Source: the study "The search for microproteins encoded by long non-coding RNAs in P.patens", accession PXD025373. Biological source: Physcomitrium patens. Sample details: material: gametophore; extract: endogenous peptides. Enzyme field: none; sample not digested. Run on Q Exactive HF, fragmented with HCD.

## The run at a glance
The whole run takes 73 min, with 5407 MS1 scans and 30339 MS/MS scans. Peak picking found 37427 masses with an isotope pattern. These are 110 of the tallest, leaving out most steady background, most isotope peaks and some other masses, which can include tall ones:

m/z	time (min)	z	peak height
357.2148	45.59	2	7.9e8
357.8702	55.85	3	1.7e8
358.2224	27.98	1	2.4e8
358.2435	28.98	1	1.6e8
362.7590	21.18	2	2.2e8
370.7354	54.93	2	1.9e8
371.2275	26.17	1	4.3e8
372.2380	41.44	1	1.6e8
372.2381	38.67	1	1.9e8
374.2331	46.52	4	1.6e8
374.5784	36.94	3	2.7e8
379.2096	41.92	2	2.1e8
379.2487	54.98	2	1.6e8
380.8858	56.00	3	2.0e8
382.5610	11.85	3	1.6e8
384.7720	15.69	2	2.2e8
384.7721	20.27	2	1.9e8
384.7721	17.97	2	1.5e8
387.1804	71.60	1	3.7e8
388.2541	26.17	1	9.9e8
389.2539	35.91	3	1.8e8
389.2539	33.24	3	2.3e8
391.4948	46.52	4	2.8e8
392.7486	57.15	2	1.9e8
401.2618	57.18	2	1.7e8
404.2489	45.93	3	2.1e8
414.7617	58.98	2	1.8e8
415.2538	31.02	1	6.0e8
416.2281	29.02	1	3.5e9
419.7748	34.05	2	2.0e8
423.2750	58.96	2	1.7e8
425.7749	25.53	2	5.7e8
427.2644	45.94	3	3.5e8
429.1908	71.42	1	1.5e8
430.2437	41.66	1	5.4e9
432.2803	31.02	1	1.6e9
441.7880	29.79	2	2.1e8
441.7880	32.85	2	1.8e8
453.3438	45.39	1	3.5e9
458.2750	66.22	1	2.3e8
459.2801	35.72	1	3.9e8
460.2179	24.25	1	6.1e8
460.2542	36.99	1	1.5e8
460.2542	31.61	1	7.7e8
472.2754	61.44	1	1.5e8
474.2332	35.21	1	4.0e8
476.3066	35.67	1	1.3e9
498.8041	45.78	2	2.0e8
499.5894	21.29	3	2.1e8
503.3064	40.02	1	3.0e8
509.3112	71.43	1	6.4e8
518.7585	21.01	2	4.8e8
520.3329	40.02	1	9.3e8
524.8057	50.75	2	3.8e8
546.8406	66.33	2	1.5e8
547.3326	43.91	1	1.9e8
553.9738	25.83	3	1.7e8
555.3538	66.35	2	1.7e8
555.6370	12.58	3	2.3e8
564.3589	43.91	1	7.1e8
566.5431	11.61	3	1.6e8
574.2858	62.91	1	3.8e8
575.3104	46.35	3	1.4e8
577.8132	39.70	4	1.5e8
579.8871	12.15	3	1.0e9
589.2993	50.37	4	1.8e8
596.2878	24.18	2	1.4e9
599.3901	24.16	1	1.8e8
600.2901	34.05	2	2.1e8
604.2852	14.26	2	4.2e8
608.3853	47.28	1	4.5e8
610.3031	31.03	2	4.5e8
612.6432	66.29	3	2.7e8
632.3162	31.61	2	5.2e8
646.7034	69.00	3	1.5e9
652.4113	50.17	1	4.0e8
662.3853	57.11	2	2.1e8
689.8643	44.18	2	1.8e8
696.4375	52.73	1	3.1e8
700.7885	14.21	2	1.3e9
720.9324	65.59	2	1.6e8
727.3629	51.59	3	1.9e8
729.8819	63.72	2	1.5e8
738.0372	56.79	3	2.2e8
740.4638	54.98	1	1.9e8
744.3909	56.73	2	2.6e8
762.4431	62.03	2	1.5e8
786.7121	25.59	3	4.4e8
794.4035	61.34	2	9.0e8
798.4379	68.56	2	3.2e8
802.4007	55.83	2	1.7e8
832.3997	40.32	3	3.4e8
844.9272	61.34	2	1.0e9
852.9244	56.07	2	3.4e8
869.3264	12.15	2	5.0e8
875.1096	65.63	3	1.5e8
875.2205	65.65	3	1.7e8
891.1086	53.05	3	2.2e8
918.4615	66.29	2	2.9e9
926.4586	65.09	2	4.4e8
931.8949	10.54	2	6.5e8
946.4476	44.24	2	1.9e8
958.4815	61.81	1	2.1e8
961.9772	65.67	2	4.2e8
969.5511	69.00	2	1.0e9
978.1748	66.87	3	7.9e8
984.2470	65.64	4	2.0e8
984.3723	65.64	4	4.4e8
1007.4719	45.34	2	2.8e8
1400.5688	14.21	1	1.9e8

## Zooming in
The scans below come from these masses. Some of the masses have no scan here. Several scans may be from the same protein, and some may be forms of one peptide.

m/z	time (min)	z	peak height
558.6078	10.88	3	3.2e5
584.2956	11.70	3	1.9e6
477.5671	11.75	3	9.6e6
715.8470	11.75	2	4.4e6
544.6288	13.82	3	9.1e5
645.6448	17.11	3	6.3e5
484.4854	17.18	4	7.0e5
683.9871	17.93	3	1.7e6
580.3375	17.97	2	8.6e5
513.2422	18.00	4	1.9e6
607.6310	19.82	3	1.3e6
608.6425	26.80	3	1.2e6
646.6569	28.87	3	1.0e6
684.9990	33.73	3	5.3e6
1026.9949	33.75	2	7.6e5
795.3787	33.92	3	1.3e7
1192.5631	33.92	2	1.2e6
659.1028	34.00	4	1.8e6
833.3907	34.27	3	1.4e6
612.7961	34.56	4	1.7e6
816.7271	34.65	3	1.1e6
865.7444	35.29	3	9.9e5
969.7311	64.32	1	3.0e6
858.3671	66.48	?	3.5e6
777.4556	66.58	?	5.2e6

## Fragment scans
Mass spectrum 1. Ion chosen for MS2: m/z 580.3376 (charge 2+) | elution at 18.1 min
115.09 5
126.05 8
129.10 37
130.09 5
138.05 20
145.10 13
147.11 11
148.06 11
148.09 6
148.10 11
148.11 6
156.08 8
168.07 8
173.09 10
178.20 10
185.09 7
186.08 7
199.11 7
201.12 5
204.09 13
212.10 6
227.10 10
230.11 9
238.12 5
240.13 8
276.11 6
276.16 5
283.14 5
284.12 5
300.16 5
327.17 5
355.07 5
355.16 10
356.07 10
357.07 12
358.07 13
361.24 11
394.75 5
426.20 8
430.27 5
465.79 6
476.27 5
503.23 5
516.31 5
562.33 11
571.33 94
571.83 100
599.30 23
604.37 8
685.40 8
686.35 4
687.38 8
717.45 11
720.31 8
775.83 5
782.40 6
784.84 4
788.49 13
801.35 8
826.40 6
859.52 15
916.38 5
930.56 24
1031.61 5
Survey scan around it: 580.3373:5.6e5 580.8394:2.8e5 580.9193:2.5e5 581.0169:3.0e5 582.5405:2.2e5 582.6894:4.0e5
ID: QTAAALKDTIK
ID confidence: good
Peak assignments: 571.83 is precursor-NH3++, 571.33 is precursor-H2O++, 129.10 is y1-H2O+, 930.56 is y9+, 859.52 is y8+, 788.49 is y7+, 145.10 is internal-TA-CO, 717.45 is y6+, 147.11 is y1+, 361.24 is y3+, 355.16 is b4-NH3+, 173.09 is internal-TA, 230.11 is b2+, 426.20 is b5-NH3+, 604.37 is y5+, 782.40 is b8-NH3+, 212.10 is b2-H2O+, 465.79 is y9++, 283.14 is b3-H2O+, 430.27 is y8++, 516.31 is y10++, 130.09 is y1-NH3+, 1031.61 is y10+, 284.12 is b3-NH3+, 394.75 is y7++, 476.27 is y4+

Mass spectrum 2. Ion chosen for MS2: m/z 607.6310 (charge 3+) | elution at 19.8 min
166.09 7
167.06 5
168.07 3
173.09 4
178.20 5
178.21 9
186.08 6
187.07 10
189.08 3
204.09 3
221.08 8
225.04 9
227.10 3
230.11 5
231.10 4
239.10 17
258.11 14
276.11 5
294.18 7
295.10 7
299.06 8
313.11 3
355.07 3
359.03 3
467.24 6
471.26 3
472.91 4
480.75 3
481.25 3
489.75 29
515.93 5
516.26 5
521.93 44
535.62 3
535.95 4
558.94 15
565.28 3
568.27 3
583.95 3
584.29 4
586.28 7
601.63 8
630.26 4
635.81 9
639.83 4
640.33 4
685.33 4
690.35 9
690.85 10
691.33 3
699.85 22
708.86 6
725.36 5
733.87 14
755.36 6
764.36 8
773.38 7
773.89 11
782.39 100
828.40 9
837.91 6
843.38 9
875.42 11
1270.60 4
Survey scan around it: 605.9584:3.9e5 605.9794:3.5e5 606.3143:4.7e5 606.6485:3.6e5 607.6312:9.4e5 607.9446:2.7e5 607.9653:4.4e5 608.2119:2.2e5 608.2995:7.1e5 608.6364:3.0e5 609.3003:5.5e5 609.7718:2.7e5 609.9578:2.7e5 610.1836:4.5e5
ID: AGEPSTGKDERNLGDKF
ID confidence: firm
From: Uncharacterized protein (LOC112290610, A0A2K1JN20)
Peak assignments: 782.39 is y14++, 521.93 is y14+++, 489.75 is y8++, 733.87 is y13++, 258.11 is b3+, 773.89 is y14-NH3++, 875.42 is y16++, 187.07 is internal-GE, 690.85 is y12++ M+1, 843.38 is b9+, 690.35 is y12++, 828.40 is b16++, 601.63 is precursor-H2O+++, 764.36 is b15++, 294.18 is y2+, 773.38 is y14-H2O++, 166.09 is y1+, 586.28 is internal-PSTGKD, 837.91 is y15-H2O++, 230.11 is a3+, 584.29 is y16+++ M+1, 640.33 is y11++ M+1, 639.83 is y11++, 471.26 is internal-PSTGK, 480.75 is y8-H2O++, 227.10 is internal-EP, 583.95 is y16+++

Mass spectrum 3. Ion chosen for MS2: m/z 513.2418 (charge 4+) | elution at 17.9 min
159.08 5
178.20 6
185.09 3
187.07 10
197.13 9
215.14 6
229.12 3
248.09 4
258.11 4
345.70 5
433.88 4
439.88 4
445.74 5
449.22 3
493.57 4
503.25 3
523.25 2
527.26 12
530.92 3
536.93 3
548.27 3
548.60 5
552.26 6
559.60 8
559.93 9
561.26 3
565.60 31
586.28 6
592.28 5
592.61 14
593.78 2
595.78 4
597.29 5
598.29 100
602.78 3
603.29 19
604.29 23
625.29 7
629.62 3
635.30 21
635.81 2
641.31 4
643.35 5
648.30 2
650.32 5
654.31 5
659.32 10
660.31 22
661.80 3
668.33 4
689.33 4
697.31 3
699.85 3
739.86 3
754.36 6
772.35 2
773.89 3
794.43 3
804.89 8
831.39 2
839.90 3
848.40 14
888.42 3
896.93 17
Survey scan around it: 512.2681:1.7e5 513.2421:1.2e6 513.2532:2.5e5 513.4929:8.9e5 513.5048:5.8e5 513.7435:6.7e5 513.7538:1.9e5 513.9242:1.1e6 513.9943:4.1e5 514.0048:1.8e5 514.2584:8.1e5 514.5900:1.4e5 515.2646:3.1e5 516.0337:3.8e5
Relative to scan 2, this peptide measures about 229.07 Da heavier. The peaks in common include that scan's b3+. Shifted by that mass, divided by the ion's charge: that scan's y2+ to 523.25 (y4+ here), y8++ to 604.29 (y10++ here), y11++ to 754.36 (y13++ here), y12++ to 804.89 (y14++ here), y13++ to 848.40 (y15++ here).
ID: AGEPSTGKDERNLGDKFND
ID confidence: firm
From: Uncharacterized protein (LOC112290610, A0A2K1JN20)
Peak assignments: 598.29 is y16+++, 604.29 is y10++, 660.31 is y18+++, 896.93 is y16++, 848.40 is y15++, 187.07 is internal-GE, 804.89 is y14++, 586.28 is internal-PSTGKD, 754.36 is y13++, 159.08 is internal-TG, 258.11 is b3+, 641.31 is y17+++, 248.09 is y2+, 595.78 is y10-NH3++, 888.42 is y16-NH3++, 661.80 is y11++, 536.93 is y14+++, 185.09 is internal-PS, 523.25 is y4+

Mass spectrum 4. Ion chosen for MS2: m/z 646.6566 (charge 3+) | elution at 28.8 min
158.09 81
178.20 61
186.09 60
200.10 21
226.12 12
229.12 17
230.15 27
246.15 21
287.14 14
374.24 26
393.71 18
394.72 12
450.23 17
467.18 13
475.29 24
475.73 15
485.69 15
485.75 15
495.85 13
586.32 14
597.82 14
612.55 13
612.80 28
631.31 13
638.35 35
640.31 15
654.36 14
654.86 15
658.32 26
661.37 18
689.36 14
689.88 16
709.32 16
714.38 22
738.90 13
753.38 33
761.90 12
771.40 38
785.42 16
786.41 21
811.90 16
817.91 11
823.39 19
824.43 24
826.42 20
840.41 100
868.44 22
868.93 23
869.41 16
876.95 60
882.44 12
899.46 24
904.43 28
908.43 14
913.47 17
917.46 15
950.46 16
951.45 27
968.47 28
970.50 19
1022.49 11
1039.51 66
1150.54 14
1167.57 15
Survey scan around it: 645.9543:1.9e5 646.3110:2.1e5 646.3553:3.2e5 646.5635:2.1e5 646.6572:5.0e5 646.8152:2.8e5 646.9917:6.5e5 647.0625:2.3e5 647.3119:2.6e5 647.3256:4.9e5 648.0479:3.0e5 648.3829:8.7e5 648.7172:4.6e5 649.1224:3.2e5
ID: NATEKNIQAQSDYTKNL
ID confidence: firm
From: Uncharacterized protein (LOC112290610, A0A2K1JN20)
Peak assignments: 840.41 is y7+, 158.09 is a2+, 1039.51 is y9+, 876.95 is y15++, 186.09 is b2+, 771.40 is b7+, 638.35 is y5+, 753.38 is y6+, 968.47 is y8+, 951.45 is y8-NH3+, 230.15 is internal-TK, 374.24 is y3+, 658.32 is b6+, 899.46 is b8+, 475.29 is y4+, 868.44 is y15-NH3++, 200.10 is internal-QA, 246.15 is y2+, 826.42 is y14++, 970.50 is b9+, 823.39 is y7-NH3+, 229.12 is y2-NH3+, 450.23 is b8++, 950.46 is y8-H2O+, 485.75 is b9++, 475.73 is y8-H2O++, 1167.57 is y10+, 1150.54 is y10-NH3+, 287.14 is b3+, 467.18 is internal-SDYT, 761.90 is y13++, 882.44 is b8-NH3+, 1022.49 is y9-NH3+, 817.91 is y14-NH3++

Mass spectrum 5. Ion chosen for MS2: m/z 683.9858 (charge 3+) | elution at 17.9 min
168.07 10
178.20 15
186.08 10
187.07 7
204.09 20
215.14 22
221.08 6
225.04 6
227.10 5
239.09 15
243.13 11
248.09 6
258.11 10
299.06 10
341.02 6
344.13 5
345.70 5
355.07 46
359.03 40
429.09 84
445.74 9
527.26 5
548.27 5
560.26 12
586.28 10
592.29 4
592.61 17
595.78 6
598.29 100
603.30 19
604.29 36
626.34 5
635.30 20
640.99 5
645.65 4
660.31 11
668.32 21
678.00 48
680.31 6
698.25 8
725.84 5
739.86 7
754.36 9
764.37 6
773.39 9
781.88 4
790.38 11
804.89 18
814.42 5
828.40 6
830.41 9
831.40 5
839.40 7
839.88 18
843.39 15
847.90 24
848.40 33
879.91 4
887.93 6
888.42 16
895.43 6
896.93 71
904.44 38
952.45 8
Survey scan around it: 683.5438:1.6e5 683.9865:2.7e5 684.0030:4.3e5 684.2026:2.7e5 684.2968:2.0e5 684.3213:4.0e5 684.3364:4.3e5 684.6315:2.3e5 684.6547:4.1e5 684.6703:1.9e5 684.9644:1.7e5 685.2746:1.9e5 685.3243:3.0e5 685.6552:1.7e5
The same neutral mass as scan 3, in a different charge state and at about the same time. The peaks in common include scan 3's y2+, y10++, y13++, y14++, y15++, y16++, y16+++ and y18+++.
ID: AGEPSTGKDERNLGDKFND
ID confidence: firm
From: Uncharacterized protein (LOC112290610, A0A2K1JN20)
Peak assignments: 598.29 is y16+++, 896.93 is y16++, 604.29 is y10++, 848.40 is y15++, 804.89 is y14++, 839.88 is y15-NH3++, 888.42 is y16-NH3++, 843.39 is b9+, 660.31 is y18+++, 258.11 is b3+, 586.28 is internal-PSTGKD, 754.36 is y13++, 952.45 is y17-H2O++, 839.40 is y15-H2O++, 887.93 is y16-H2O++, 828.40 is b16++, 595.78 is y10-NH3++, 248.09 is y2+

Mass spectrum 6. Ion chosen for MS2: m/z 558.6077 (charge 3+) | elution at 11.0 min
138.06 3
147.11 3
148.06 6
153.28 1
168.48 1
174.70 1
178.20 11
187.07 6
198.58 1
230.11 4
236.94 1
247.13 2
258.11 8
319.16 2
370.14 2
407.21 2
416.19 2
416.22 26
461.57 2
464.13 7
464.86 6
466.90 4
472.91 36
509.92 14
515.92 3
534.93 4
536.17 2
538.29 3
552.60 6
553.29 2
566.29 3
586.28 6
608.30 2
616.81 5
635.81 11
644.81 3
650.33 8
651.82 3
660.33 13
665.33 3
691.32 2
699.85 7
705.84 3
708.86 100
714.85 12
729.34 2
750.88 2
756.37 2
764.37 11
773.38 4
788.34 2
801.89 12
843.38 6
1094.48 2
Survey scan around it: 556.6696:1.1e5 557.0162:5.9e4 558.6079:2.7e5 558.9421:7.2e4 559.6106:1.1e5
Relative to scan 2, the neutral mass is about 147.07 Da lighter. The peaks in common include that scan's b3+ and b9+. Moved by the same mass, divided by the ion's charge: that scan's y2+ to 147.11 (y1+ here), y8++ to 416.22 (y7++ here), y11++ to 566.29 (y10++ here), y12++ to 616.81 (y11++ here), y13++ to 660.33 (y12++ here).
ID: AGEPSTGKDERNLGDK
ID confidence: firm
From: Uncharacterized protein (LOC112290610, A0A2K1JN20)
Peak assignments: 708.86 is y13++, 472.91 is y13+++, 416.22 is y7++, 660.33 is y12++, 801.89 is y15++, 764.37 is y14-H2O++, 258.11 is b3+, 699.85 is y13-H2O++, 586.28 is internal-PSTGKD, 843.38 is b9+, 187.07 is internal-GE, 552.60 is precursor-H2O+++, 616.81 is y11++, 773.38 is y14++, 230.11 is a3+, 534.93 is y15+++, 147.11 is y1+, 566.29 is y10++, 515.92 is y14+++, 319.16 is y3+, 608.30 is y11-NH3++, 407.21 is y7-H2O++

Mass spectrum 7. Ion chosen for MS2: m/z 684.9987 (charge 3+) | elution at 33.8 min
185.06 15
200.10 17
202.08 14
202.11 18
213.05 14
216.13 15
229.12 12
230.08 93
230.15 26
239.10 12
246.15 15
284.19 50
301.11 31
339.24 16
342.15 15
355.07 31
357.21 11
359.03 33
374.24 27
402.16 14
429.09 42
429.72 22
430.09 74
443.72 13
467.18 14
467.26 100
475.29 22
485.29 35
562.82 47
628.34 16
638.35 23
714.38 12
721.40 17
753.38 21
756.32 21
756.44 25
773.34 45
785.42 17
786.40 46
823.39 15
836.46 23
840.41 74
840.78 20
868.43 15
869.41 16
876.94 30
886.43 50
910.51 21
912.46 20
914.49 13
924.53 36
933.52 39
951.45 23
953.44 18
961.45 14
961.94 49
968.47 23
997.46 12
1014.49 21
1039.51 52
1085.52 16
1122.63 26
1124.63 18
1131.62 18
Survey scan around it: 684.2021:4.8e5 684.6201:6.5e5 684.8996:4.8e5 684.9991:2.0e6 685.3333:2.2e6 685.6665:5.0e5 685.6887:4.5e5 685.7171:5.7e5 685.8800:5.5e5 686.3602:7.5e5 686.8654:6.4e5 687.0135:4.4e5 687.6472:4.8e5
Compared with scan 4, the neutral mass is about 115.03 Da heavier. Recurring here: scan 4's y3+, y4+, y5+, y6+, y7+, y8+, y9+ and y15++. Moved by the same mass: that scan's b2+ to 301.11 (b3+ here), b3+ to 402.16 (b4+ here), b6+ to 773.34 (b7+ here), b7+ to 886.43 (b8+ here), b8+ to 1014.49 (b9+ here).
ID: DNATEKNIQAQSDYTKNL
ID confidence: firm
From: Uncharacterized protein (LOC112290610, A0A2K1JN20)
Peak assignments: 230.08 is b2+, 840.41 is y7+, 1039.51 is y9+, 886.43 is b8+, 773.34 is b7+, 301.11 is b3+, 876.94 is y15++, 374.24 is y3+, 230.15 is internal-TK, 951.45 is y8-NH3+, 638.35 is y5+, 968.47 is y8+, 475.29 is y4+, 1014.49 is b9+, 756.32 is b7-NH3+, 753.38 is y6+, 912.46 is y16++, 200.10 is internal-QA, 869.41 is b8-NH3+, 1085.52 is b10+, 823.39 is y7-NH3+, 246.15 is y2+, 467.18 is internal-SDYT, 961.45 is b17++, 202.08 is a2+, 213.05 is b2-NH3+, 402.16 is b4+, 443.72 is b8++, 997.46 is b9-NH3+, 229.12 is y2-NH3+, 357.21 is y3-NH3+

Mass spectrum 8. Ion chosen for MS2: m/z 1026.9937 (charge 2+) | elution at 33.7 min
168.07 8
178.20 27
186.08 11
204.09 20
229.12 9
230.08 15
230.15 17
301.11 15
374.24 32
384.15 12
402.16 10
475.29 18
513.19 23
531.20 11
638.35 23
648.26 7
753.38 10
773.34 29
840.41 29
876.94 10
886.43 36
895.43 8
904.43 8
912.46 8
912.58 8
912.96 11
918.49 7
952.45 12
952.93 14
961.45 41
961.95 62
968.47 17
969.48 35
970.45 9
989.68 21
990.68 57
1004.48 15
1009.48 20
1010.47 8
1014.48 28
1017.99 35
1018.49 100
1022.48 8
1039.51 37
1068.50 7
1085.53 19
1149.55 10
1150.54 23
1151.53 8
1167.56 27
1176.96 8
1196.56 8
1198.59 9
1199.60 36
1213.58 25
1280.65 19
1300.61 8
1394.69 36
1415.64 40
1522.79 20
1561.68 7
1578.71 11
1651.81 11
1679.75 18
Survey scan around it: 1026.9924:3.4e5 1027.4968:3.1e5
The same neutral mass as scan 7, at another charge and at about the same time. Shared peaks include scan 7's y4+, y5+, y6+, y7+, y8+, y9+, y15++ and y16++.
ID: DNATEKNIQAQSDYTKNL
ID confidence: firm
From: Uncharacterized protein (LOC112290610, A0A2K1JN20)
Peak assignments: 1018.49 is precursor-NH3++, 961.95 is b17++ M+1, 961.45 is b17++, 1415.64 is b13+, 1039.51 is y9+, 1394.69 is y12+, 886.43 is b8+, 969.48 is y17++, 1017.99 is precursor-H2O++, 374.24 is y3+, 840.41 is y7+, 773.34 is b7+, 1014.48 is b9+, 1167.56 is y10+, 1213.58 is b11+, 1150.54 is y10-NH3+, 638.35 is y5+, 513.19 is b5-H2O+, 1522.79 is y13+, 1085.53 is b10+, 1280.65 is y11+, 475.29 is y4+, 1679.75 is b15+, 968.47 is y8+, 230.15 is internal-TK, 230.08 is b2+, 301.11 is b3+, 952.93 is b17-NH3++, 384.15 is b4-H2O+, 952.45 is b17-H2O++, 912.96 is y16++ M+1, 531.20 is b5+, 1578.71 is b14+, 876.94 is y15++, 753.38 is y6+, 402.16 is b4+, 1149.55 is y10-H2O+, 229.12 is y2-NH3+, 904.43 is b16++, 895.43 is b16-H2O++, 1300.61 is b12+, 1196.56 is b11-NH3+, 912.46 is y16++, 1022.48 is y9-NH3+, 1561.68 is b14-NH3+, 1068.50 is b10-NH3+

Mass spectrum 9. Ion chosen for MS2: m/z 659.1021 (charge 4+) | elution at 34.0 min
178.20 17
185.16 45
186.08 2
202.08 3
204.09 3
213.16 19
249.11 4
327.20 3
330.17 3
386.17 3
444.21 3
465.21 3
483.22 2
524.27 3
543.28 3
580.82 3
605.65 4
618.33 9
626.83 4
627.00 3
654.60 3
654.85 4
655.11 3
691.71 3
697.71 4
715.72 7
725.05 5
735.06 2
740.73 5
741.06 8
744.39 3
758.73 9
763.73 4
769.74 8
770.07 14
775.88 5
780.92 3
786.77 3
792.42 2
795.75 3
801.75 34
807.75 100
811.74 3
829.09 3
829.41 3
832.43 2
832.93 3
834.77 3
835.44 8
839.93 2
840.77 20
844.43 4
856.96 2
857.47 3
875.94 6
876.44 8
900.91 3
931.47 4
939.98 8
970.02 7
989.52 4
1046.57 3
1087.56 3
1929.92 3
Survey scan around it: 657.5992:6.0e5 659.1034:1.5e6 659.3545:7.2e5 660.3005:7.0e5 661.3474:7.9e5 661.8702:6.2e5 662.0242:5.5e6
ID: LVNSELVKSISQKPRVEENPHTE
ID confidence: firm
From: HVA22-like protein (LOC112277971, A9TSJ5)
Peak assignments: 807.75 is y21+++, 185.16 is a2+, 840.77 is y22+++, 213.16 is b2+, 770.07 is y20+++ M+1, 741.06 is y19+++ M+1, 939.98 is y16++, 769.74 is y20+++, 876.44 is y15++ M+1, 875.94 is y15++, 775.88 is y13++, 740.73 is y19+++, 654.85 is precursor-NH3++++, 931.47 is y16-NH3++, 249.11 is y2+, 697.71 is y18+++, 989.52 is y17++, 202.08 is internal-NS, 543.28 is b5+, 444.21 is internal-NSEL, 465.21 is y4-H2O+, 627.00 is y16+++, 330.17 is internal-SEL, 832.93 is y14++ M+1, 386.17 is y3+, 654.60 is precursor-H2O++++, 327.20 is b3+, 483.22 is y4+, 832.43 is y14++

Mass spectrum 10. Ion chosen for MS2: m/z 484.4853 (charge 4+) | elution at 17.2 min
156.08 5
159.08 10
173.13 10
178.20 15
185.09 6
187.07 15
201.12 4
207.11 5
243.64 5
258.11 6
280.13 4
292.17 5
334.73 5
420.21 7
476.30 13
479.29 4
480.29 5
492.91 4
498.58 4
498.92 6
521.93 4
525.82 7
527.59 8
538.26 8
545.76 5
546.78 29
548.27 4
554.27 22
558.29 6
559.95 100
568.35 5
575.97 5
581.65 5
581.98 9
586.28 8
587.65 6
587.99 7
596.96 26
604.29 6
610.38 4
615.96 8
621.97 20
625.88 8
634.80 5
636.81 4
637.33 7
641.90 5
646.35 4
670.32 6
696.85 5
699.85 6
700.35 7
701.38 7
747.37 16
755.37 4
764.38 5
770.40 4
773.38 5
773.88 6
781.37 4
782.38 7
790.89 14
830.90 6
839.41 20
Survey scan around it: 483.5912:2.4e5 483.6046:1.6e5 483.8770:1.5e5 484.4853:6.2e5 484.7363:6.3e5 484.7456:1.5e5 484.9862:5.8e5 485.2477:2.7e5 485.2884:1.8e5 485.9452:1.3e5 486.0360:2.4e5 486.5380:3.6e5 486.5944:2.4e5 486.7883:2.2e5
Against scan 2, the neutral mass is about 114.04 Da heavier. Recurring here: that scan's b3+. Moved by the same mass, divided by the ion's charge: that scan's y1+ to 280.13 (y2+ here), y8++ to 546.78 (y9++ here), y11++ to 696.85 (y12++ here), y12++ to 747.37 (y13++ here), y13++ to 790.89 (y14++ here).
ID: AGEPSTGKDERNLGDKFN
ID confidence: good
From: Uncharacterized protein (LOC112290610, A0A2K1JN20)
Peak assignments: 559.95 is y15+++, 546.78 is y9++, 621.97 is y17+++, 839.41 is y15++, 747.37 is y13++, 187.07 is internal-GE, 790.89 is y14++, 159.08 is internal-TG, 538.26 is y9-NH3++, 586.28 is internal-PSTGKD, 527.59 is y14+++, 782.38 is y14-NH3++, 420.21 is y15++++, 258.11 is b3+, 830.90 is y15-NH3++, 498.92 is y13+++ M+1, 185.09 is internal-PS, 604.29 is y10++, 696.85 is y12++, 280.13 is y2+, 498.58 is y13+++

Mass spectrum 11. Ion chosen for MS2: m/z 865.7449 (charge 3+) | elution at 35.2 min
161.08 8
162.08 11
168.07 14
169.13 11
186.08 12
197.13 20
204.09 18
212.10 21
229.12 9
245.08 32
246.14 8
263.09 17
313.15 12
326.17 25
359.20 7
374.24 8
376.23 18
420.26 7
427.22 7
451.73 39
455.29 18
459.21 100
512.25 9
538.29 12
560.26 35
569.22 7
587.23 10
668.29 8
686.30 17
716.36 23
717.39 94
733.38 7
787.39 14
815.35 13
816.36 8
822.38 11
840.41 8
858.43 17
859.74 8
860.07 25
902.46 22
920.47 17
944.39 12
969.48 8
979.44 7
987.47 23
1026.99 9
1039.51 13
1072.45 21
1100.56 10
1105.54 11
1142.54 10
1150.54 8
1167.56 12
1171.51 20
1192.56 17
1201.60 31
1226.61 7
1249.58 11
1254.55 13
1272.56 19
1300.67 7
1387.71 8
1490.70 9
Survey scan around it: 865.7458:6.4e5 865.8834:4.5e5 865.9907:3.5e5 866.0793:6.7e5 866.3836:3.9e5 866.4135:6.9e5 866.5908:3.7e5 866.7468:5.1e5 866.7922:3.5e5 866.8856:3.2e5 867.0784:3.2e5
Relative to scan 7, this peptide measures about 542.24 Da heavier. Recurring here: scan 7's y2+, y3+, y7+ and y9+. Moved by the same mass: scan 7's b4+ to 944.39 (b9+ here).
ID: PNTTEDNATEKNIQAQSDYTKNL
ID confidence: firm
From: Uncharacterized protein (LOC112290610, A0A2K1JN20)
Peak assignments: 860.07 is precursor-NH3+++, 212.10 is b2+, 1192.56 is y21++, 1039.51 is y9+, 944.39 is b9+, 313.15 is b3+, 1167.56 is y10+, 1249.58 is y22++, 229.12 is y2-NH3+, 1026.99 is y18++, 1150.54 is y10-NH3+, 859.74 is precursor-H2O+++, 969.48 is y17++, 840.41 is y7+, 246.14 is y2+, 374.24 is y3+, 979.44 is b18++

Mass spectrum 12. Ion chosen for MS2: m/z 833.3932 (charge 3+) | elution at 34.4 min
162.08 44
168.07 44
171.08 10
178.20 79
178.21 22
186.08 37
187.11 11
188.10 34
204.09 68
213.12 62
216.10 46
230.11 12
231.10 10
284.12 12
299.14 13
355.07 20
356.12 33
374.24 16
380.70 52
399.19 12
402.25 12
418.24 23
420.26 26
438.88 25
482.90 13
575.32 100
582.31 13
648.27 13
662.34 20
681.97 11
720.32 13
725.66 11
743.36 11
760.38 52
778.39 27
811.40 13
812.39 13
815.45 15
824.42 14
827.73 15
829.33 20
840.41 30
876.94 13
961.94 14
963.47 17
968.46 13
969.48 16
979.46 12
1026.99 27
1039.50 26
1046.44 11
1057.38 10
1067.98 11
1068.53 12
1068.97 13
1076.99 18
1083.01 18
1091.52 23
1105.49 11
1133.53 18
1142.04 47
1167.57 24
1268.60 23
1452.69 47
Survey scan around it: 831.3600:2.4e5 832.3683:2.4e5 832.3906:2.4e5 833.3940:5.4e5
Compared with scan 11, the neutral mass is about 97.06 Da lighter. The peaks in common include that scan's y3+, y7+, y9+, y10+, y17++ and y18++. Moved by the same mass: that scan's b3+ to 216.10 (b2+ here).
ID: NTTEDNATEKNIQAQSDYTKNL
ID confidence: good
From: Uncharacterized protein (LOC112290610, A0A2K1JN20)
Peak assignments: 1142.04 is y20++, 216.10 is b2+, 188.10 is a2+, 840.41 is y7+, 1026.99 is y18++, 1039.50 is y9+, 1167.57 is y10+, 1091.52 is y19++, 829.33 is b8-H2O+, 1083.01 is y19-NH3++, 1133.53 is y20-NH3++, 969.48 is y17++, 374.24 is y3+, 876.94 is y15++, 299.14 is b3-H2O+, 968.46 is y8+

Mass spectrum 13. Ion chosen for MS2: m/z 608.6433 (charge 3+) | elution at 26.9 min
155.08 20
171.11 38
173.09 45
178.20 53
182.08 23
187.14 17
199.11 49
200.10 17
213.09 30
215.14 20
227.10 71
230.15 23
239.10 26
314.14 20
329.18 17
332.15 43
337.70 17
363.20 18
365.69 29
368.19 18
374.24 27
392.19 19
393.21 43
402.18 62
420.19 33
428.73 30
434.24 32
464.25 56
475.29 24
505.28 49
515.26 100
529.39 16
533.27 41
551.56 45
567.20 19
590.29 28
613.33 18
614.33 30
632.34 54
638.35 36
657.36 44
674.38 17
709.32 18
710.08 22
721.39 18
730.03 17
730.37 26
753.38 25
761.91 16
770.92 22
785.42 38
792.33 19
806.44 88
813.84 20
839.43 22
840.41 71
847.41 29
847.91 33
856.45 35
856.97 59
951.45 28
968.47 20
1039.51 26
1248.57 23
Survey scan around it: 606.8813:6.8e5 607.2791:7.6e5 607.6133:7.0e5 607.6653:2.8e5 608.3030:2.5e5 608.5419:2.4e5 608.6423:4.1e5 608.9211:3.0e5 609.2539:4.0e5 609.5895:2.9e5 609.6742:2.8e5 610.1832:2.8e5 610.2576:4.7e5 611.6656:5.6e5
Compared with scan 4, the neutral mass is about 114.04 Da lighter. Recurring here: that scan's y3+, y4+, y5+, y6+, y7+, y8+ and y9+. Moved by the same mass, divided by the ion's charge: that scan's b3+ to 173.09 (b2+ here), b7+ to 657.36 (b6+ here), b8+ to 785.42 (b7+ here), b8++ to 393.21 (b7++ here), b9+ to 856.45 (b8+ here).
ID: ATEKNIQAQSDYTKNL
ID confidence: firm
From: Uncharacterized protein (LOC112290610, A0A2K1JN20)
Peak assignments: 840.41 is y7+, 173.09 is b2+, 657.36 is b6+, 393.21 is b7++, 785.42 is b7+, 638.35 is y5+, 856.45 is b8+, 428.73 is b8++, 951.45 is y8-NH3+, 374.24 is y3+, 1039.51 is y9+, 753.38 is y6+, 475.29 is y4+, 839.43 is b8-NH3+, 155.08 is b2-H2O+, 968.47 is y8+, 329.18 is b6++

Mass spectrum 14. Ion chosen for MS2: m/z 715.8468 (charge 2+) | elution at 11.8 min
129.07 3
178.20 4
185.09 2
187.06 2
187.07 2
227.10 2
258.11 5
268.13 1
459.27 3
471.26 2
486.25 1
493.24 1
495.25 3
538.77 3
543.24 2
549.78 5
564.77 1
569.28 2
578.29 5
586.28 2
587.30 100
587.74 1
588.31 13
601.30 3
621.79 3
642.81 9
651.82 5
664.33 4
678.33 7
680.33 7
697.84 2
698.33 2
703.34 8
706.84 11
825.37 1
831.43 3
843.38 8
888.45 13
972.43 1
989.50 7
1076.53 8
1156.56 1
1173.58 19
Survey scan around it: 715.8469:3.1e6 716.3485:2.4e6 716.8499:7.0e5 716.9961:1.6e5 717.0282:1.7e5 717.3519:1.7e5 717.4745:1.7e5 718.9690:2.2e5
Compared with scan 6, this peptide measures about 243.12 Da lighter. The peaks in common include that scan's b3+ and b9+. Moved by the same mass, divided by the ion's charge: scan 6's y11++ to 495.25 (y9++ here), y12++ to 538.77 (y10++ here), y13++ to 587.30 (y11++ here), y14++ to 651.82 (y12++ here), y15++ to 680.33 (y13++ here).
ID: AGEPSTGKDERNLG
ID confidence: firm
From: Uncharacterized protein (LOC112290610, A0A2K1JN20)
Peak assignments: 587.30 is y11++, 1173.58 is y11+, 588.31 is y5+, 888.45 is y8+, 706.84 is precursor-H2O++, 642.81 is y12-H2O++, 703.34 is y6+, 1076.53 is y10+, 843.38 is b9+, 680.33 is y13++, 678.33 is b13++, 989.50 is y9+, 651.82 is y12++, 258.11 is b3+, 578.29 is y11-H2O++, 129.07 is b2+, 538.77 is y10++, 831.43 is y7+, 621.79 is b12++, 495.25 is y9++, 459.27 is y4+, 227.10 is internal-EP, 586.28 is internal-PSTGKD, 187.07 is internal-GE, 471.26 is internal-PSTGK, 543.24 is b6+, 185.09 is internal-PS, 972.43 is b10+, 486.25 is y9-H2O++, 825.37 is b9-H2O+, 1156.56 is y11-NH3+, 564.77 is b11++

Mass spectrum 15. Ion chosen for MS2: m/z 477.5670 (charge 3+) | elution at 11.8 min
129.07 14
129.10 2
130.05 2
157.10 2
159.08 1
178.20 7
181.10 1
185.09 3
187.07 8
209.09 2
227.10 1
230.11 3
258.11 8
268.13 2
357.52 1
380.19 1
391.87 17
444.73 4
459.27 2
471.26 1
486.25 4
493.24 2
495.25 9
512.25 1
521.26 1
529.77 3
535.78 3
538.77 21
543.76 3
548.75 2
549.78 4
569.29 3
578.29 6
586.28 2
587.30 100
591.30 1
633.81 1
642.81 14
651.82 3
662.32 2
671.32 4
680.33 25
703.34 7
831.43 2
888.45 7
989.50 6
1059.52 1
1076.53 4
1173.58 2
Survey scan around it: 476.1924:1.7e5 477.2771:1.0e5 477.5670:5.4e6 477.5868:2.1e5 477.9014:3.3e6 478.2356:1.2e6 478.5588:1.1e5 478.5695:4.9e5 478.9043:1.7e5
The same neutral mass as scan 14, at another charge and at about the same time. Recurring here: scan 14's y9+, y9++, y10+, y10++, y11+, y11++, y12++ and y13++.
ID: AGEPSTGKDERNLG
ID confidence: firm
From: Uncharacterized protein (LOC112290610, A0A2K1JN20)
Peak assignments: 587.30 is y11++, 680.33 is y13++, 538.77 is y10++, 391.87 is y11+++, 642.81 is y12-H2O++, 129.07 is b2+, 495.25 is y9++, 258.11 is b3+, 187.07 is internal-GE, 888.45 is y8+, 703.34 is y6+, 989.50 is y9+, 578.29 is y11-H2O++, 671.32 is y13-H2O++, 1076.53 is y10+, 444.73 is y8++, 486.25 is y9-H2O++, 529.77 is y10-H2O++, 651.82 is y12++, 185.09 is internal-PS, 230.11 is a3+, 209.09 is internal-EP-H2O, 586.28 is internal-PSTGKD, 831.43 is y7+, 459.27 is y4+, 1173.58 is y11+, 157.10 is internal-PS-CO, 159.08 is internal-TG, 471.26 is internal-PSTGK, 227.10 is internal-EP

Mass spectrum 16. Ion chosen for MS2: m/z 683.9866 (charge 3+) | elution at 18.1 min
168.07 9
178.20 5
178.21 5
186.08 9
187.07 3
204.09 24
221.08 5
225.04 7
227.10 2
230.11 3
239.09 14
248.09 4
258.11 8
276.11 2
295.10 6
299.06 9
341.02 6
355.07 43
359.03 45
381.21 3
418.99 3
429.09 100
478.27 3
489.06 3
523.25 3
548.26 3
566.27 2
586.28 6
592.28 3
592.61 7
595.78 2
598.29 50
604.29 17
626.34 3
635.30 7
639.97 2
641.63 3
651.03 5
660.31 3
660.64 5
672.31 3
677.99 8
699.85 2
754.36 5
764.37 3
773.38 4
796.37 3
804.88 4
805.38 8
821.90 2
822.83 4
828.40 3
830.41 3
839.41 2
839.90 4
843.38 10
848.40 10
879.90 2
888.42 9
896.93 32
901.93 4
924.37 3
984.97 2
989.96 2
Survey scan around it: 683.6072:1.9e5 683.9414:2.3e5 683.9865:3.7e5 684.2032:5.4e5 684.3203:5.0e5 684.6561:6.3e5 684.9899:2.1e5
The same neutral mass as scan 3, at another charge and at about the same time. The peaks in common include that scan's y4+, y10++, y13++, y14++, y15++, y16++, y16+++ and y18+++.
ID: AGEPSTGKDERNLGDKFND
ID confidence: firm
From: Uncharacterized protein (LOC112290610, A0A2K1JN20)
Peak assignments: 598.29 is y16+++, 896.93 is y16++, 604.29 is y10++, 848.40 is y15++, 843.38 is b9+, 888.42 is y16-NH3++, 258.11 is b3+, 677.99 is precursor-H2O+++, 805.38 is y14++ M+1, 586.28 is internal-PSTGKD, 660.64 is y18+++ M+1, 754.36 is y13++, 804.88 is y14++, 248.09 is y2+, 901.93 is b17++, 660.31 is y18+++, 828.40 is b16++, 796.37 is y14-NH3++, 230.11 is a3+, 523.25 is y4+, 595.78 is y10-NH3++, 989.96 is y18++

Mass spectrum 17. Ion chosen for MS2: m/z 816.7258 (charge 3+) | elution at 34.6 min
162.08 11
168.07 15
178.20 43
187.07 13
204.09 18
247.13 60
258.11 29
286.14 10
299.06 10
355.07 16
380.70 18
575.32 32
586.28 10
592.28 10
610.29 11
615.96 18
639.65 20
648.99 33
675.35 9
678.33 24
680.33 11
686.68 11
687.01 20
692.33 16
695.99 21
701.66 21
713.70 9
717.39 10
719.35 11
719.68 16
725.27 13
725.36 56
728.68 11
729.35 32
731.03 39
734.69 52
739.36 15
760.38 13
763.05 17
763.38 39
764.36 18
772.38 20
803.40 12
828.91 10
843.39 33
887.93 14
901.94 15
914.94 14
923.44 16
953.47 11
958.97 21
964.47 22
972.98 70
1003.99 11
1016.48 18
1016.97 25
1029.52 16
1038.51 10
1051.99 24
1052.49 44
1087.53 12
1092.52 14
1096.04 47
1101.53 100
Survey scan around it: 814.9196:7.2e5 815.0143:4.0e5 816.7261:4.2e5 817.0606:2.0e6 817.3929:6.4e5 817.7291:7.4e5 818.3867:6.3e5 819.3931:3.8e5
Relative to scan 3, the neutral mass is about 398.22 Da heavier. Recurring here: scan 3's b3+. Moved by the same mass, divided by the ion's charge: that scan's y10++ to 803.40 (y14++ here), y13++ to 953.47 (y17++ here), y14++ to 1003.99 (y18++ here), y16++ to 1096.04 (y20++ here), y16+++ to 731.03 (y20+++ here).
ID: AGEPSTGKDERNLGDKFNDAVID
ID confidence: firm
From: Uncharacterized protein (LOC112290610, A0A2K1JN20)
Peak assignments: 1101.53 is b21++, 247.13 is y2+, 1096.04 is y20++, 1052.49 is b20++ M+1, 731.03 is y20+++, 843.39 is b9+, 258.11 is b3+, 1016.97 is b19++ M+1, 1051.99 is b20++, 678.33 is b13++, 958.97 is b18++, 1016.48 is b19++, 764.36 is b15++, 901.94 is b17++, 1092.52 is b21-H2O++, 803.40 is y14++, 1087.53 is y20-NH3++, 953.47 is y17++, 1003.99 is y18++, 586.28 is internal-PSTGKD, 1038.51 is y19-H2O++, 286.14 is internal-PST

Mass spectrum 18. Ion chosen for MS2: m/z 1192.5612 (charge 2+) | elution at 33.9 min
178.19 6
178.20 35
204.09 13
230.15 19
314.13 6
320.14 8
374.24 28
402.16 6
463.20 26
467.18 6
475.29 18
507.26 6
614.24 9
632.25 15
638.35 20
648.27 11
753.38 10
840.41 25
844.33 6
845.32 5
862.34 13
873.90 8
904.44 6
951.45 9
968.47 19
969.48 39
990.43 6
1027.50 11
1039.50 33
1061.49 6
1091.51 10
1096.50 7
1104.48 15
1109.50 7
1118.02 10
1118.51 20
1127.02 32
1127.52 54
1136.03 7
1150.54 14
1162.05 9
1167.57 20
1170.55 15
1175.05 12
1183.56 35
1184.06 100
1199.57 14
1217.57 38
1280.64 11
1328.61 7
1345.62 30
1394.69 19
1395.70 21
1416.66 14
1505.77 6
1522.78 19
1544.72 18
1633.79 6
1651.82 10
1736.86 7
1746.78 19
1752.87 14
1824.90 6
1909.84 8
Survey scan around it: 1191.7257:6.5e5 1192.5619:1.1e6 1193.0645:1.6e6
Relative to scan 12, the neutral mass is about 114.05 Da lighter. The peaks in common include that scan's y3+, y7+, y8+, y9+, y10+, y17++ and y19++.
ID: TTEDNATEKNIQAQSDYTKNL
ID confidence: firm
From: Uncharacterized protein (LOC112290610, A0A2K1JN20)
Peak assignments: 1184.06 is precursor-NH3++, 1127.52 is b20++ M+1, 969.48 is y17++, 1217.57 is b11+, 1183.56 is precursor-H2O++, 1039.50 is y9+, 1127.02 is b20++, 1345.62 is b12+, 374.24 is y3+, 840.41 is y7+, 1395.70 is y12+ M+1, 1167.57 is y10+, 638.35 is y5+, 1118.51 is b20-NH3++, 1394.69 is y12+, 968.47 is y8+, 1522.78 is y13+, 1746.78 is b16+, 230.15 is internal-TK, 475.29 is y4+, 1544.72 is b14+, 632.25 is b6+, 1104.48 is b10+, 1416.66 is b13+, 1752.87 is y15+, 1150.54 is y10-NH3+, 862.34 is b8+, 1280.64 is y11+, 1651.82 is y14+, 753.38 is y6+, 1091.51 is y19++, 1118.02 is b20-H2O++, 951.45 is y8-NH3+, 614.24 is b6-H2O+, 873.90 is b16++, 1909.84 is b17+, 1328.61 is b12-NH3+, 1505.77 is y13-NH3+, 402.16 is internal-DNAT, 1061.49 is b19-NH3++, 990.43 is b9+, 844.33 is b8-H2O+, 507.26 is internal-YTKN, 314.13 is b3-H2O+, 467.18 is internal-SDYT

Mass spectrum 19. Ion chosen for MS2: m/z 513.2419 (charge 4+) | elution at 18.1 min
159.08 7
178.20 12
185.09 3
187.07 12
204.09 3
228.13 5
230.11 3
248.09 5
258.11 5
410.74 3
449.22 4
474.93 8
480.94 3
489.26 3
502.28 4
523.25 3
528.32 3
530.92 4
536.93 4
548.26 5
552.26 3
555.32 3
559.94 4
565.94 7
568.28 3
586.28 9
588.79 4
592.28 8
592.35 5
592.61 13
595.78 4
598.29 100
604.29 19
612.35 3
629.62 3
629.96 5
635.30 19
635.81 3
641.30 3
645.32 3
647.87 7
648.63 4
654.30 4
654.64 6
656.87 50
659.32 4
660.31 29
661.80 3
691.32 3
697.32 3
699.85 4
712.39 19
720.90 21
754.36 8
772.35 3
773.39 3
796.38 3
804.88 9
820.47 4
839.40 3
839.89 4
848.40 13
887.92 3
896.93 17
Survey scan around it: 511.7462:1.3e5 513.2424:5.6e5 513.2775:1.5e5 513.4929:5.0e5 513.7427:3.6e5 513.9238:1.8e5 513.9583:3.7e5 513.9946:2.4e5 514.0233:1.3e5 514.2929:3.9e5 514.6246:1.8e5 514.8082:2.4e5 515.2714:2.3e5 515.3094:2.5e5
Same precursor as scan 3 and at about the same time. Recurring here: scan 3's y13++, y14++, y14+++, y15++, y16++, y16+++, y17+++ and y18+++.
ID: AGEPSTGKDERNLGDKFND
ID confidence: firm
From: Uncharacterized protein (LOC112290610, A0A2K1JN20)
Peak assignments: 598.29 is y16+++, 660.31 is y18+++, 604.29 is y10++, 896.93 is y16++, 848.40 is y15++, 187.07 is internal-GE, 804.88 is y14++, 586.28 is internal-PSTGKD, 754.36 is y13++, 159.08 is internal-TG, 565.94 is y15+++, 258.11 is b3+, 228.13 is internal-NL, 248.09 is y2+, 595.78 is y10-NH3++, 839.89 is y15-NH3++, 536.93 is y14+++, 661.80 is y11++, 523.25 is y4+, 185.09 is internal-PS, 796.38 is y14-NH3++, 230.11 is a3+, 839.40 is y15-H2O++, 887.92 is y16-H2O++, 641.30 is y17+++

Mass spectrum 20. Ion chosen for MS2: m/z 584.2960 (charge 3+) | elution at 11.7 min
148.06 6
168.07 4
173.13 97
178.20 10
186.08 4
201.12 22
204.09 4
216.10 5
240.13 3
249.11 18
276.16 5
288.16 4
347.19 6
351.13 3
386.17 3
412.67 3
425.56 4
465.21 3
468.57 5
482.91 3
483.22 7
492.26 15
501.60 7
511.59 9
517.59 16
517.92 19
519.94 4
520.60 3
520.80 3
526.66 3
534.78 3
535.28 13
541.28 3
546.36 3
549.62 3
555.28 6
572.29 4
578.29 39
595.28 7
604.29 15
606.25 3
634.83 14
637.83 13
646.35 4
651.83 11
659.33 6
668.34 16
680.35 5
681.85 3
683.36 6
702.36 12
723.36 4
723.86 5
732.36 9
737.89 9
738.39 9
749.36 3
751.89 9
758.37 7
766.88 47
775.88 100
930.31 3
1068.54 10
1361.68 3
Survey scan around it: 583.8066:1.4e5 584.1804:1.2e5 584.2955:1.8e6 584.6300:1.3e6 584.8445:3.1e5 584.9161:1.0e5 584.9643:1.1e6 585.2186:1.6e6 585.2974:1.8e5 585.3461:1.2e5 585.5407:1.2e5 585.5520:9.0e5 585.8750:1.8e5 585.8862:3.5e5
Against scan 9, this peptide measures about 882.51 Da lighter. Recurring here: scan 9's y2+, y3+, y4+ and y13++.
ID: SISQKPRVEENPHTE
ID confidence: firm
From: HVA22-like protein (LOC112277971, A9TSJ5)
Peak assignments: 775.88 is y13++, 173.13 is a2+, 766.88 is y13-H2O++, 578.29 is precursor-H2O+++, 201.12 is b2+, 517.92 is y13+++ M+1, 249.11 is y2+, 668.34 is y11++, 517.59 is y13+++, 604.29 is y10++, 634.83 is b11++, 751.89 is b13++, 732.36 is y12++, 595.28 is y10-H2O++, 483.22 is y4+, 659.33 is y11-H2O++, 148.06 is y1+, 555.28 is y14+++, 683.36 is b12++, 723.86 is y12-NH3++, 216.10 is internal-SQ, 288.16 is b3+, 723.36 is y12-H2O++, 465.21 is y4-H2O+, 386.17 is y3+

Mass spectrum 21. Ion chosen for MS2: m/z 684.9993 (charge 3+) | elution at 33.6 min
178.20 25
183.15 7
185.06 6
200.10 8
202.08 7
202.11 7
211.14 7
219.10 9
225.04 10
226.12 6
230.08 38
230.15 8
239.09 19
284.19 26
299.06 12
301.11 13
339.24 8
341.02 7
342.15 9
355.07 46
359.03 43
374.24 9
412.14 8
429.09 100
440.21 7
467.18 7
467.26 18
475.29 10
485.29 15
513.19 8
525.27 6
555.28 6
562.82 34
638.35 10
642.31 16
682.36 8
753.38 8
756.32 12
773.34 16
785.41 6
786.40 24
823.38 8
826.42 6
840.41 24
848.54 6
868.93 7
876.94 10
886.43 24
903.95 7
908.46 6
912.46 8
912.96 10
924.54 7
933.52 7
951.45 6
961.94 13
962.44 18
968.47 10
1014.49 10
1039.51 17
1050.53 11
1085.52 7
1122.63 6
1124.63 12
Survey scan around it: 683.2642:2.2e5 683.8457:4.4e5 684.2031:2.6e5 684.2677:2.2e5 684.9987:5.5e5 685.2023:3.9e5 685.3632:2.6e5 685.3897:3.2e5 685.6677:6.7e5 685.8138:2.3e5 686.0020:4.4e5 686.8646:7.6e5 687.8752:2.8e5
Same precursor as scan 7 and at about the same time. The peaks in common include scan 7's y4+, y5+, y6+, y7+, y8+, y9+, y15++ and y16++.
ID: DNATEKNIQAQSDYTKNL
ID confidence: firm
From: Uncharacterized protein (LOC112290610, A0A2K1JN20)
Peak assignments: 230.08 is b2+, 886.43 is b8+, 840.41 is y7+, 1039.51 is y9+, 773.34 is b7+, 301.11 is b3+, 756.32 is b7-NH3+, 1014.49 is b9+, 638.35 is y5+, 475.29 is y4+, 968.47 is y8+, 912.96 is y16++ M+1, 876.94 is y15++, 374.24 is y3+, 753.38 is y6+, 823.38 is y7-NH3+, 513.19 is b5-H2O+, 912.46 is y16++, 903.95 is y16-NH3++, 1085.52 is b10+, 202.08 is a2+, 467.18 is internal-SDYT, 826.42 is y14++, 951.45 is y8-NH3+

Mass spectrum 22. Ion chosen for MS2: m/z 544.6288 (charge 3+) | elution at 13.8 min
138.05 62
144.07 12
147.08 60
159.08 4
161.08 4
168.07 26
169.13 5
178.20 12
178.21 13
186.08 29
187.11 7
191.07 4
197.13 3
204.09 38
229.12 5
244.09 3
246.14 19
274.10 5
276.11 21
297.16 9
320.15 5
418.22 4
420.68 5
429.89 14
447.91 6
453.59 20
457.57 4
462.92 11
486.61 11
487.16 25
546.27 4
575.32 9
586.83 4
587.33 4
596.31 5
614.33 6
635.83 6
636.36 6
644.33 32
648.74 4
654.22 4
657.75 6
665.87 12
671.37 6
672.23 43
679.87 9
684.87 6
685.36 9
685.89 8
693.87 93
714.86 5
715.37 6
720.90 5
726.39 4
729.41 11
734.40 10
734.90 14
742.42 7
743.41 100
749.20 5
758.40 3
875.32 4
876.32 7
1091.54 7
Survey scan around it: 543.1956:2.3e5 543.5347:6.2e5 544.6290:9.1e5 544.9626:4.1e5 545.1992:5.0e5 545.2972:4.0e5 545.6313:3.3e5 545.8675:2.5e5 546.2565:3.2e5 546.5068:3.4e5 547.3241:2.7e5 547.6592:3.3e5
ID: DAGRTLKSKTNDVVQ
ID confidence: firm
From: Uncharacterized protein (LOC112290610, A0A2K1JN20)
Peak assignments: 743.41 is b14++, 693.87 is b13++, 147.08 is y1+, 644.33 is b12++, 246.14 is y2+, 734.90 is b14-NH3++, 734.40 is b14-H2O++, 685.36 is b13-NH3++, 685.89 is y12-H2O++, 742.42 is b7+, 635.83 is b12-NH3++, 684.87 is b13-H2O++, 614.33 is b6+, 229.12 is y2-NH3+, 596.31 is b6-H2O+, 587.33 is b11++ M+1, 159.08 is a2+, 586.83 is b11++, 244.09 is b3+

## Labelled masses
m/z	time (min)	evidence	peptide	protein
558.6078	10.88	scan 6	AGEPSTGKDERNLGDK	Uncharacterized protein (A0A2K1JN20)
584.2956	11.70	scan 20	SISQKPRVEENPHTE	HVA22-like protein (A9TSJ5)
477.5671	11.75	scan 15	AGEPSTGKDERNLG	Uncharacterized protein (A0A2K1JN20)
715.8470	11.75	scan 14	AGEPSTGKDERNLG	Uncharacterized protein (A0A2K1JN20)
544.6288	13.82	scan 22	DAGRTLKSKTNDVVQ	Uncharacterized protein (A0A2K1JN20)
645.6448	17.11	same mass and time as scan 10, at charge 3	AGEPSTGKDERNLGDKFN	Uncharacterized protein (A0A2K1JN20)
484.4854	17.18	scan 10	AGEPSTGKDERNLGDKFN	Uncharacterized protein (A0A2K1JN20)
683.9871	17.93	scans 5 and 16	AGEPSTGKDERNLGDKFND	Uncharacterized protein (A0A2K1JN20)
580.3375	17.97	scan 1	QTAAALKDTIK	-
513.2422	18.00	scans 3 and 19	AGEPSTGKDERNLGDKFND	Uncharacterized protein (A0A2K1JN20)
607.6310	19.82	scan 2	AGEPSTGKDERNLGDKF	Uncharacterized protein (A0A2K1JN20)
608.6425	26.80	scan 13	ATEKNIQAQSDYTKNL	Uncharacterized protein (A0A2K1JN20)
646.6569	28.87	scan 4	NATEKNIQAQSDYTKNL	Uncharacterized protein (A0A2K1JN20)
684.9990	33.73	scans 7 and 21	DNATEKNIQAQSDYTKNL	Uncharacterized protein (A0A2K1JN20)
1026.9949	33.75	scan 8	DNATEKNIQAQSDYTKNL	Uncharacterized protein (A0A2K1JN20)
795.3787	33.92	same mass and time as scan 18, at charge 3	TTEDNATEKNIQAQSDYTKNL	Uncharacterized protein (A0A2K1JN20)
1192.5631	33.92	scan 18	TTEDNATEKNIQAQSDYTKNL	Uncharacterized protein (A0A2K1JN20)
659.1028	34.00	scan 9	LVNSELVKSISQKPRVEENPHTE	HVA22-like protein (A9TSJ5)
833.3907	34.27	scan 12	NTTEDNATEKNIQAQSDYTKNL	Uncharacterized protein (A0A2K1JN20)
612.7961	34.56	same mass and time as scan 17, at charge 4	AGEPSTGKDERNLGDKFNDAVID	Uncharacterized protein (A0A2K1JN20)
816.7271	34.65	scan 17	AGEPSTGKDERNLGDKFNDAVID	Uncharacterized protein (A0A2K1JN20)
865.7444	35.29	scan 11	PNTTEDNATEKNIQAQSDYTKNL	Uncharacterized protein (A0A2K1JN20)
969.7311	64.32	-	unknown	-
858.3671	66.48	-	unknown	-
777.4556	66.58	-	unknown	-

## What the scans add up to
- Scans 2, 3, 4, 5, 6, 7, 8, 10, 11, 12, 13, 14, 15, 16, 17, 18, 19, 21 and 22: 13 peptides of Uncharacterized protein (LOC112290610, A0A2K1JN20). These scans cover residues 51-73, 132-146 and 153-175 of its 175 residues.
- Scans 9 and 20: 2 peptides of HVA22-like protein (LOC112277971, A9TSJ5). These scans cover residues 148-170 of its 170 residues.